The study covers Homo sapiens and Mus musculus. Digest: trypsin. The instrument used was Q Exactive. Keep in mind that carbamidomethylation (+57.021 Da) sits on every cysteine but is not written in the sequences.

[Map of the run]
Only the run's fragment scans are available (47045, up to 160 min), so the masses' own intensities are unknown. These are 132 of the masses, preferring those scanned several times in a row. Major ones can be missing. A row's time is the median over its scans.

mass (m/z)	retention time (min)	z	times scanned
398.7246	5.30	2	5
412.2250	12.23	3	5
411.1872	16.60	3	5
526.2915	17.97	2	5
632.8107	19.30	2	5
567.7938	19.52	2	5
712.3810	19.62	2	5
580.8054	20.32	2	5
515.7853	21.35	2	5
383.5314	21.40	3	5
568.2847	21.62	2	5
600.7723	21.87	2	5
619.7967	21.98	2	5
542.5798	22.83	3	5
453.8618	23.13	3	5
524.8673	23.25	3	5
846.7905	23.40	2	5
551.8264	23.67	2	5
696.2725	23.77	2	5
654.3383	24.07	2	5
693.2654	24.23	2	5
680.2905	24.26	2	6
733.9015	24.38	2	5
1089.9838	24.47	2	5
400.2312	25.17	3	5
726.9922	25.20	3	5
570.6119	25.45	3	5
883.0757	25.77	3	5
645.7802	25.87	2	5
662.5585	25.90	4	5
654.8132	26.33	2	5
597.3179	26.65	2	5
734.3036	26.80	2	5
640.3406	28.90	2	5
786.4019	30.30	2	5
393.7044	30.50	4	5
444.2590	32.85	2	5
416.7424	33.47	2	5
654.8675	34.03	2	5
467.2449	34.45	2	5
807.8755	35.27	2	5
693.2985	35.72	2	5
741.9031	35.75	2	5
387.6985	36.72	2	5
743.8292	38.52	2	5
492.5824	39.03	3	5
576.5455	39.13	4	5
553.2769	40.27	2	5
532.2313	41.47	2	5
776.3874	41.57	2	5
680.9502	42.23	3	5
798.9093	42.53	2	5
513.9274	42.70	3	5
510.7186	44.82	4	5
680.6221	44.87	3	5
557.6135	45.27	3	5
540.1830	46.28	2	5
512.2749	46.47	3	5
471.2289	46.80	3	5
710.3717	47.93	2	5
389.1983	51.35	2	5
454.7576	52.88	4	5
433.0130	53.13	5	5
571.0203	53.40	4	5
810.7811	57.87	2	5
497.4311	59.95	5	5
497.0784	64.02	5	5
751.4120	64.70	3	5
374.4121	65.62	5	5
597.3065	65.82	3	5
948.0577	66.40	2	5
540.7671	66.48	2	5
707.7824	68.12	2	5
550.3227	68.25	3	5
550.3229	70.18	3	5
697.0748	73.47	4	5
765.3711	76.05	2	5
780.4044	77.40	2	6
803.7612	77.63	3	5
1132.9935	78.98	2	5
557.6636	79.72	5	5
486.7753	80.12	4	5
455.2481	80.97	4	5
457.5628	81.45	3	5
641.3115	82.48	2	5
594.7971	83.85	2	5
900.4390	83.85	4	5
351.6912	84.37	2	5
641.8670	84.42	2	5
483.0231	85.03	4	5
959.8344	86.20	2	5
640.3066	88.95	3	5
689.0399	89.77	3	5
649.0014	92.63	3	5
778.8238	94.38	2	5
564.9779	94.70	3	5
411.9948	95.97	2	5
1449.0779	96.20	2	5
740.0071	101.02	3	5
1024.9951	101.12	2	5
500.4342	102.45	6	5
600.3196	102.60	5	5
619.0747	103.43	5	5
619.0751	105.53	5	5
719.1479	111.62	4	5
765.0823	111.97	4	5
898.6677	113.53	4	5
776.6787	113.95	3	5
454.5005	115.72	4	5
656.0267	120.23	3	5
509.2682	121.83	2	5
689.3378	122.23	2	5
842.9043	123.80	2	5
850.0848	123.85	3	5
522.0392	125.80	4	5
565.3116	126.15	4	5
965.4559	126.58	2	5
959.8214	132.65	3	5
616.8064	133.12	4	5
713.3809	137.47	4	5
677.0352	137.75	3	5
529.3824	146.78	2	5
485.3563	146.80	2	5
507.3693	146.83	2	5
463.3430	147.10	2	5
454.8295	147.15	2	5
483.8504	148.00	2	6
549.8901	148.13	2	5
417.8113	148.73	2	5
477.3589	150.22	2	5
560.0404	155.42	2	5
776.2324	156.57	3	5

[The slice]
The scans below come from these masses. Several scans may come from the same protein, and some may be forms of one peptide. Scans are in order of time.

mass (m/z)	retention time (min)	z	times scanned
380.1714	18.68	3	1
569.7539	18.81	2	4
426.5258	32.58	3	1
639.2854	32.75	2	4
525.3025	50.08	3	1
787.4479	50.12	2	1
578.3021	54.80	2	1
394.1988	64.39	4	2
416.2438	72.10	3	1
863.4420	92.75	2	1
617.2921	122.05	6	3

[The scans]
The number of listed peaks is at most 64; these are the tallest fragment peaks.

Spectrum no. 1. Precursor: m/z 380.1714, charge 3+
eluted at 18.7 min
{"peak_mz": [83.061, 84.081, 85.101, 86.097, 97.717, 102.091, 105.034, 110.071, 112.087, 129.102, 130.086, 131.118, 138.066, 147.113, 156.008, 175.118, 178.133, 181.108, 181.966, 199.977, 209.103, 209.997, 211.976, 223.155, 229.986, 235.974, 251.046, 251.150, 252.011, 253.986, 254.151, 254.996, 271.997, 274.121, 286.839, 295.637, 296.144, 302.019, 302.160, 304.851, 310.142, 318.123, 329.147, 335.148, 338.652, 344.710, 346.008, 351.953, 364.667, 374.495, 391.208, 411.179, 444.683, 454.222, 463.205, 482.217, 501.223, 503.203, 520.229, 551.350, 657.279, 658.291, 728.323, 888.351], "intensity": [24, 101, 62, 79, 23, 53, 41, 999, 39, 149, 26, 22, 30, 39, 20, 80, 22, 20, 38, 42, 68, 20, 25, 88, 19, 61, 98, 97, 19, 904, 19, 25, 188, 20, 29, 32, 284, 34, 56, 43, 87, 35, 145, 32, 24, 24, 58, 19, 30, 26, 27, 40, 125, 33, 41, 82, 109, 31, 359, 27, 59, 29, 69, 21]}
Peaks accounted for: 175.118 y1+ +R; 335.148 y2+ +C; 463.205 y3+ +Q; 520.229 y4+ +G; 329.147 y5++ +H; 728.323 y6+ +A; 364.667 y6++; 888.351 y7+ +C; 444.683 y7++; 501.223 y8++ +L; 251.150 b2+ +HL; 411.179 b3+ +C; 482.217 b4+ +A; 310.142 b5++ +H; 338.652 b6++ +G; 318.123 y2-NH3+; 503.203 y4-NH3+; 658.291 b6-H2O+; 223.155 a2+; 454.222 a4+; 374.495 precursor-NH3+++; 181.108 int AH-CO; 209.103 int AH; 274.121 int LC; 86.097 immonium L/I; 110.071 immonium H; 112.087 immonium R-NH3
Proposed peptide: HLCAHGQCR
Assignment confidence: 0.99
Protein: Latent-transforming growth factor beta-binding protein 1 (LTBP1, Q14766)

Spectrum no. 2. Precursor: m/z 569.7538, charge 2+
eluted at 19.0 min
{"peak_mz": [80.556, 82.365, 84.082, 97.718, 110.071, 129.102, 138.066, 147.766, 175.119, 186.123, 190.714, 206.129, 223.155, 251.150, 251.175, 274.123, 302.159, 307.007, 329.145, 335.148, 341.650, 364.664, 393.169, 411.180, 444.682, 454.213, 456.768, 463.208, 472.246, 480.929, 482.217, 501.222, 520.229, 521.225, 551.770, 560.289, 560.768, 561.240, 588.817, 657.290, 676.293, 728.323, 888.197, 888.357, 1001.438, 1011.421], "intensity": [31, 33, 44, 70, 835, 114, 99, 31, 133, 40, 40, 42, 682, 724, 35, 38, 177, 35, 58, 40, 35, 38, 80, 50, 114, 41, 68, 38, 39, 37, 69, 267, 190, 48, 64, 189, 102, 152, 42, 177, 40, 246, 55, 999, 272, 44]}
Same neutral mass as scan 1, at another charge and at about the same time. Shared peaks include scan 1's y3+, y4+, y5++, y6+, y6++, y7+, y7++ and y8++.
Peaks accounted for: 175.119 y1+ +R; 335.148 y2+ +C; 463.208 y3+ +Q; 520.229 y4+ +G; 657.290 y5+ +H; 329.145 y5++; 728.323 y6+ +A; 364.664 y6++; 888.357 y7+ +C; 444.682 y7++; 1001.438 y8+ +L; 501.222 y8++; 251.150 b2+ +HL; 411.180 b3+ +C; 482.217 b4+ +A; 676.293 b6+ +HG; 393.169 b3-H2O+; 223.155 a2+; 561.240 precursor-NH3++; 274.123 int LC; 110.071 immonium H
Proposed peptide: HLCAHGQCR
Assignment confidence: 0.99
Protein: Latent-transforming growth factor beta-binding protein 1 (LTBP1, Q14766)

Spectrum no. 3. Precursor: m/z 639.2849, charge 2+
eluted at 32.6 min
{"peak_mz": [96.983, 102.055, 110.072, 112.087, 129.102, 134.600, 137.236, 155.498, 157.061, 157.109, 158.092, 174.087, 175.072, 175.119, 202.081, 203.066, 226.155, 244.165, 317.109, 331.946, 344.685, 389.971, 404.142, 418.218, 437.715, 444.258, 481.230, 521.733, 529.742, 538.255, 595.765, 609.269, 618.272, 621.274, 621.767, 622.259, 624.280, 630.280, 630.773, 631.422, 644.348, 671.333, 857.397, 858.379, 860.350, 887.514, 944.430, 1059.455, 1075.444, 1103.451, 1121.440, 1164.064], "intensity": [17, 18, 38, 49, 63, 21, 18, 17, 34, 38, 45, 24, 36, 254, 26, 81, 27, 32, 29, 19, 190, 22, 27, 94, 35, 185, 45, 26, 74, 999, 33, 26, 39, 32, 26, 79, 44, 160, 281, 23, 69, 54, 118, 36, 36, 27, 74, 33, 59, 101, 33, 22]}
Peaks accounted for: 175.119 y1+ +R; 418.218 y3+ +GW; 344.685 y5++ +NR; 437.715 y7++ +GE; 481.230 y8++ +S; 538.255 y9++ +N; 595.765 y10++ +D; 203.066 b2+ +SD; 317.109 b3+ +N; 404.142 b4+ +S; 860.350 b8+; 1103.451 b10+ +GW; 157.109 y1-H2O+; 158.092 y1-NH3+; 671.333 y5-NH3+; 857.397 y7-NH3+; 944.430 y8-NH3+; 529.742 y9-NH3++; 175.072 a2+; 630.280 precursor-H2O++; 630.773 precursor-NH3++; 174.087 int NS-CO; 202.081 int NS; 102.055 immonium E; 112.087 immonium R-NH3
Proposed peptide: SDNSGENRGWR
Assignment confidence: 0.99
Protein: Isoform 2 of Mannan-binding lectin serine protease 1 (MASP1, P48740-2) (or a close relative)

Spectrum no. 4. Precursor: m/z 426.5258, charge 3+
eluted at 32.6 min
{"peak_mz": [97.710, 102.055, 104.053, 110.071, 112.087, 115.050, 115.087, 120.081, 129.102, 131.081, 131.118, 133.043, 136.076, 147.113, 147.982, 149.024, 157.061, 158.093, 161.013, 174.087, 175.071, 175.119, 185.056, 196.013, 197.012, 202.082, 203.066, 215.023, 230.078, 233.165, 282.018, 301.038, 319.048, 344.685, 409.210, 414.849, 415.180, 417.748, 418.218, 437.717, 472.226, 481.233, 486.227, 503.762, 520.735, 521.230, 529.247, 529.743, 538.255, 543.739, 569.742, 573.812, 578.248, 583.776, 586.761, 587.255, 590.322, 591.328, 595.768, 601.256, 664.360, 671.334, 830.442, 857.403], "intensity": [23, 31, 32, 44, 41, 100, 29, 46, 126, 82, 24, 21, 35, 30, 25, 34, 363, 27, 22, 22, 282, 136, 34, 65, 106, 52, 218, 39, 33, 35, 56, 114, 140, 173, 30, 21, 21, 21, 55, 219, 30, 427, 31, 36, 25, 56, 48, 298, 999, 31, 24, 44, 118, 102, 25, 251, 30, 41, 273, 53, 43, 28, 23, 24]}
The same neutral mass as scan 3, at another charge and at about the same time. The peaks in common include that scan's b2+, y1+, y3+, y5++, y7++, y8++, y9++ and y10++.
Peaks accounted for: 175.119 y1+ +R; 418.218 y3+ +GW; 344.685 y5++ +NR; 409.210 y6++ +E; 437.717 y7++ +G; 481.233 y8++ +S; 538.255 y9++ +N; 595.768 y10++ +D; 203.066 b2+ +SD; 158.093 y1-NH3+; 671.334 y5-NH3+; 857.403 y7-NH3+; 472.226 y8-H2O++; 529.247 y9-H2O++; 529.743 y9-NH3++; 586.761 y10-H2O++; 587.255 y10-NH3++; 185.056 b2-H2O+; 175.071 a2+; 174.087 int NS-CO; 202.082 int NS; 230.078 int DN; 102.055 immonium E; 112.087 immonium R-NH3
Proposed peptide: SDNSGENRGWR
Assignment confidence: 0.99
Protein: Isoform 2 of Mannan-binding lectin serine protease 1 (MASP1, P48740-2) (or a close relative)

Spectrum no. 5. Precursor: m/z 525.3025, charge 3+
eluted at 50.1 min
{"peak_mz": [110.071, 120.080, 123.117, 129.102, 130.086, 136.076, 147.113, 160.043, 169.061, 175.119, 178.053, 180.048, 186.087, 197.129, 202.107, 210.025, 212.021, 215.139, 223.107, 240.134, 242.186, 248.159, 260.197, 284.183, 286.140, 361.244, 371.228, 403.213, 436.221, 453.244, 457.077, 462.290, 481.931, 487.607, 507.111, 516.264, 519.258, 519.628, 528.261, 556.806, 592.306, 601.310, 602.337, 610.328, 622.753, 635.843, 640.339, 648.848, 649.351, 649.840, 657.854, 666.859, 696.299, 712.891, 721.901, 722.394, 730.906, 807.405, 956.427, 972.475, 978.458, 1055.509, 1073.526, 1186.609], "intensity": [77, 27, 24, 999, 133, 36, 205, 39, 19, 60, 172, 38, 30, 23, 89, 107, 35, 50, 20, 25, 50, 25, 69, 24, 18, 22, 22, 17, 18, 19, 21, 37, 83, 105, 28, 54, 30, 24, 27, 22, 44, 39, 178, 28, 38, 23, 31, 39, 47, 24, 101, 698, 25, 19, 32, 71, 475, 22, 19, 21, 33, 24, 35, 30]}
Peaks accounted for: 147.113 y1+ +K; 260.197 y2+ +I; 361.244 y3+ +T; 462.290 y4+ +T; 602.337 y10++; 666.859 y11++ +E; 730.906 y12++ +K; 487.607 y12+++; 242.186 b2+ +IK; 371.228 b3+ +E; 556.806 b9++; 657.854 b11++ +TT; 129.102 y1-H2O+; 130.086 y1-NH3+; 721.901 y12-H2O++; 722.394 y12-NH3++; 648.848 b11-H2O++; 519.628 precursor-NH3+++; 197.129 int TI-H2O; 215.139 int TI; 649.351 b11-H2O++ M+1
Proposed peptide: IKELRENTQTTIK
Assignment confidence: 0.99
Protein: Heterogeneous nuclear ribonucleoprotein K (HNRNPK, P61978)

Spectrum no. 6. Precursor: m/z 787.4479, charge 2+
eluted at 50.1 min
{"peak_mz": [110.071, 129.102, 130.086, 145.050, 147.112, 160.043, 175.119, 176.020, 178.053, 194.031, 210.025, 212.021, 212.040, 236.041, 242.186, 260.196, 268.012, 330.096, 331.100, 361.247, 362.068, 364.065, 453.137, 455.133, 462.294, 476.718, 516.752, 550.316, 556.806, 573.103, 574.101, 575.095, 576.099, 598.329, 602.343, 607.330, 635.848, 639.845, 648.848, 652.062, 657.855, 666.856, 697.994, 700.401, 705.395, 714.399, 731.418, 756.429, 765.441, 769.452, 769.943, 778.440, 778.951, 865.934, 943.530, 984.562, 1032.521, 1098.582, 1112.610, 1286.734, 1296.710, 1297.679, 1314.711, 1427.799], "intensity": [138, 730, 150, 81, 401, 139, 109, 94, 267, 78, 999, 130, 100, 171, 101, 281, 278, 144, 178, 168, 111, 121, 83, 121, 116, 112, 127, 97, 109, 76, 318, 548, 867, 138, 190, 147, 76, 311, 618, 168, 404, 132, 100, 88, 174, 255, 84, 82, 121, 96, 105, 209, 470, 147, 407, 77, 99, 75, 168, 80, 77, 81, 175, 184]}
The same neutral mass as scan 5, in a different charge state and at about the same time. The peaks in common include that scan's b9++, b11++, y1+, y2+, y3+, y4+, y10++ and y11++.
Peaks accounted for: 147.112 y1+ +K; 260.196 y2+ +I; 361.247 y3+ +T; 462.294 y4+ +T; 602.343 y10++; 666.856 y11++ +E; 242.186 b2+ +IK; 769.452 b6+; 984.562 b8+ +NT; 1112.610 b9+ +Q; 556.806 b9++; 607.330 b10++ +T; 1314.711 b11+ +T; 657.855 b11++; 1427.799 b12+ +I; 714.399 b12++; 129.102 y1-H2O+; 130.086 y1-NH3+; 598.329 b10-H2O++; 1296.710 b11-H2O+; 1297.679 b11-NH3+; 648.848 b11-H2O++; 705.395 b12-H2O++; 778.440 precursor-H2O++
Proposed peptide: IKELRENTQTTIK
Assignment confidence: 0.99
Protein: Heterogeneous nuclear ribonucleoprotein K (HNRNPK, P61978)

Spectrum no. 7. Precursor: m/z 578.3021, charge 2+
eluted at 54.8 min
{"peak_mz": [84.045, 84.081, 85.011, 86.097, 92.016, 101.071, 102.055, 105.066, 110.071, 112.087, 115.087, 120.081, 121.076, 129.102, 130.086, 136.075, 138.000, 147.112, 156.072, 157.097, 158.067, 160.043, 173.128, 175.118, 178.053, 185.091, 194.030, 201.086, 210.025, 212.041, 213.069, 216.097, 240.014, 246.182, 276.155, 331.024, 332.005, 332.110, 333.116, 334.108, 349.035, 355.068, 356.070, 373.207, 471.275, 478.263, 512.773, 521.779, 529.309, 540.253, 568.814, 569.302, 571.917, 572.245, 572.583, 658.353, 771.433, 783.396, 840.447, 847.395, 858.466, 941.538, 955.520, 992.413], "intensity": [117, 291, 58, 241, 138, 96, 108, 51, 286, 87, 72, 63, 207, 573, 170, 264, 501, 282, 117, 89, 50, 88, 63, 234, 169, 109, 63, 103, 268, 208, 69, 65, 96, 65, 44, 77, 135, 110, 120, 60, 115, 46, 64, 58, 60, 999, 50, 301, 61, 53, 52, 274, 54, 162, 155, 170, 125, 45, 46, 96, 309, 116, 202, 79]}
Peaks accounted for: 147.112 y1+ +K; 276.155 y2+ +E; 373.207 y3+ +P; 529.309 y4+ +R; 658.353 y5+ +E; 771.433 y6+ +L; 858.466 y7+ +S; 955.520 y8+ +P; 478.263 y8++; 521.779 y9++ +S; 201.086 b2+ +[+42.0106]-AS; 783.396 b7+; 129.102 y1-H2O+; 130.086 y1-NH3+; 512.773 y9-H2O++; 569.302 precursor-H2O++; 84.045 immonium E-H2O; 84.081 immonium K-NH3; 86.097 immonium L/I; 102.055 immonium E; 112.087 immonium R-NH3
Proposed peptide: [+42.0106]-ASPSLERPEK
Assignment confidence: 0.99
Protein: KRR1 small subunit processome component homolog (KRR1, Q13601)

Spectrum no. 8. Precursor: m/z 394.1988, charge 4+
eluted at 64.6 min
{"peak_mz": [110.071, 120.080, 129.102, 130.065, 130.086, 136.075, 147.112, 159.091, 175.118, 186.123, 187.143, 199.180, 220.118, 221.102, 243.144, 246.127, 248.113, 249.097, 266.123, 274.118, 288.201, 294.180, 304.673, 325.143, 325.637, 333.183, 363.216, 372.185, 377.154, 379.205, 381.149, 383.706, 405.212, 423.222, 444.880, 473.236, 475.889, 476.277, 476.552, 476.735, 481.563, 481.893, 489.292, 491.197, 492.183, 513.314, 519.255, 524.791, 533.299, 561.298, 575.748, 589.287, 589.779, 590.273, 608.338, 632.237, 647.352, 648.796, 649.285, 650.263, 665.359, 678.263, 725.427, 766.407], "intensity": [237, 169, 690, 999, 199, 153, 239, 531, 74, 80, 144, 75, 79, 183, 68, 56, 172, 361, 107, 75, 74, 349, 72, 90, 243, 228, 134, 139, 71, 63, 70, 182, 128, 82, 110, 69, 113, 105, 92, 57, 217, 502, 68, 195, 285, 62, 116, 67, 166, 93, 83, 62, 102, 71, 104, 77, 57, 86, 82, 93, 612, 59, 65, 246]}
Peaks accounted for: 175.118 y1+ +R; 665.359 y5+; 333.183 y5++; 766.407 y6+ +T; 383.706 y6++; 476.735 y8++ +AD; 647.352 y5-H2O+; 136.075 immonium Y
Proposed peptide: LYCKGADTVIYDR
Assignment confidence: 0.90
Protein: Phospholipid-transporting ATPase IA (ATP8A1, Q9Y2Q0)

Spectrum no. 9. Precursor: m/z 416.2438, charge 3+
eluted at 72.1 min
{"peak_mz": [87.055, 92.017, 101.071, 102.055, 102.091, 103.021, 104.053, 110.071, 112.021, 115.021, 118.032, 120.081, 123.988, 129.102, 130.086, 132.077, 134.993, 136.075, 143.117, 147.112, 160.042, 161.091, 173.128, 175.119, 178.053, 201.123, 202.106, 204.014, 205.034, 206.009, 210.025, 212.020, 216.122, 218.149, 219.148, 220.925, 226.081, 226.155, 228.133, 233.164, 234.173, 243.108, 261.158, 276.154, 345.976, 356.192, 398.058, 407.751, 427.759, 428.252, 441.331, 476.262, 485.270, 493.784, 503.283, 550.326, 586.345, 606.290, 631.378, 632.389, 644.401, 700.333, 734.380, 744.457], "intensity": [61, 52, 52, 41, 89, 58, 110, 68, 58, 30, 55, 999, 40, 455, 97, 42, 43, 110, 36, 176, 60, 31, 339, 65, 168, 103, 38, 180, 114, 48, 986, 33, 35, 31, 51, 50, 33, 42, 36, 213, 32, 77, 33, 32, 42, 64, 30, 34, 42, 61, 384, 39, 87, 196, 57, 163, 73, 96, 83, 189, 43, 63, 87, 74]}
Peaks accounted for: 147.112 y1+ +K; 276.154 y2+ +E; 503.283 y4+ +VQ; 631.378 y5+ +K; 744.457 y6+ +I; 493.784 y8++ +NQ; 550.326 y9++ +L; 261.158 b2+ +FL; 129.102 y1-H2O+; 130.086 y1-NH3+; 485.270 y4-H2O+; 427.759 y7-H2O++; 428.252 y7-NH3++; 233.164 a2+; 356.192 int LNQ; 87.055 immonium N; 101.071 immonium Q; 102.055 immonium E; 120.081 immonium F
Proposed peptide: FLNQIKVQEK
Assignment confidence: 0.99
Protein: Small ribosomal subunit protein mS29 (DAP3, P51398)

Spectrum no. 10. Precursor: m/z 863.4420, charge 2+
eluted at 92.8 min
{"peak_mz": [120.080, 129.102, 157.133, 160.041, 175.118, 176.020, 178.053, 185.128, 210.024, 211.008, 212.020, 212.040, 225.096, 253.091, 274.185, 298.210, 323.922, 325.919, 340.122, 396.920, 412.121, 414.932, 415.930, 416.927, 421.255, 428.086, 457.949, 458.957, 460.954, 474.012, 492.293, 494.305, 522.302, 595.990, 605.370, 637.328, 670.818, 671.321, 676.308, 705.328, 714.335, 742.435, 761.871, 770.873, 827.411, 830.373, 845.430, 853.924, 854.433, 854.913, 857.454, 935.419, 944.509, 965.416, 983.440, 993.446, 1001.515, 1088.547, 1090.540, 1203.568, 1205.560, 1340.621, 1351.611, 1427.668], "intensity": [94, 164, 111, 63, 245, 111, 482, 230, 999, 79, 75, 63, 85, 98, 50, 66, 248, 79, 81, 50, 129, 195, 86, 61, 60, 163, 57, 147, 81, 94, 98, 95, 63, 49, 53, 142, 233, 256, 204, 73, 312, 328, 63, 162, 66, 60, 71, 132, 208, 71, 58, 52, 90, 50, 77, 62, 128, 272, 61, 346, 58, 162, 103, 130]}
Peaks accounted for: 175.118 y1+ +R; 274.185 y2+ +V; 421.255 y3+ +F; 492.293 y4+ +A; 605.370 y5+ +L; 742.435 y6+ +H; 857.454 y7+ +D; 1001.515 y9+ +GS; 1088.547 y10+ +S; 1203.568 y11+ +D; 1340.621 y12+ +H; 670.818 y12++; 1427.668 y13+ +S; 714.335 y13++; 770.873 y14++ +L; 827.411 y15++ +L; 185.128 b2+ +AL; 298.210 b3+ +L; 522.302 b5+ +SH; 637.328 b6+ +D; 983.440 b10+; 705.328 y13-H2O++; 761.871 y14-H2O++; 965.416 b10-H2O+; 157.133 a2+; 494.305 a5+; 853.924 precursor-H2O++; 854.433 precursor-NH3++; 225.096 int SH; 253.091 int HD; 340.122 int SHD; 120.080 immonium F; 671.321 y12++ M+1
Proposed peptide: ALLSHDSGSDHLAFVR selected as M+1
Assignment confidence: 0.90
Protein: ATP-dependent RNA helicase DHX30 (DHX30, Q7L2E3)

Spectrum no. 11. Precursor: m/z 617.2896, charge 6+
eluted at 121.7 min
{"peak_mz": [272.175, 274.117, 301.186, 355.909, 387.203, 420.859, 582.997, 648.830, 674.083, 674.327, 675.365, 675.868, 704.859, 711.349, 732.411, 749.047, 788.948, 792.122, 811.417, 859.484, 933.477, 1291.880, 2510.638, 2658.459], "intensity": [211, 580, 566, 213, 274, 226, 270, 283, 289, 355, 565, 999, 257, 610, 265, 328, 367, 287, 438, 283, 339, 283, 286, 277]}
Peaks accounted for: nothing assigned
Proposed peptide: not identified

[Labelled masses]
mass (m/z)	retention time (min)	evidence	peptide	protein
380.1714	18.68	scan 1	HLCAHGQCR	LTBP1
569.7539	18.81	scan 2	HLCAHGQCR	LTBP1
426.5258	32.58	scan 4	SDNSGENRGWR	MASP1 (or a close relative)
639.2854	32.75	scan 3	SDNSGENRGWR	MASP1 (or a close relative)
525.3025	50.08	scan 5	IKELRENTQTTIK	HNRNPK
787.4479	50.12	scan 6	IKELRENTQTTIK	HNRNPK
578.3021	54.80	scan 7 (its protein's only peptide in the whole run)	[+42.0106]-ASPSLERPEK	KRR1 (rests on one peptide)
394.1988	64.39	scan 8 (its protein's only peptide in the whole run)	LYCKGADTVIYDR	ATP8A1 (rests on one peptide)
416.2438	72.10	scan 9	FLNQIKVQEK	DAP3
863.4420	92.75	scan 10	ALLSHDSGSDHLAFVR selected as M+1	DHX30
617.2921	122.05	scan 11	not assigned	-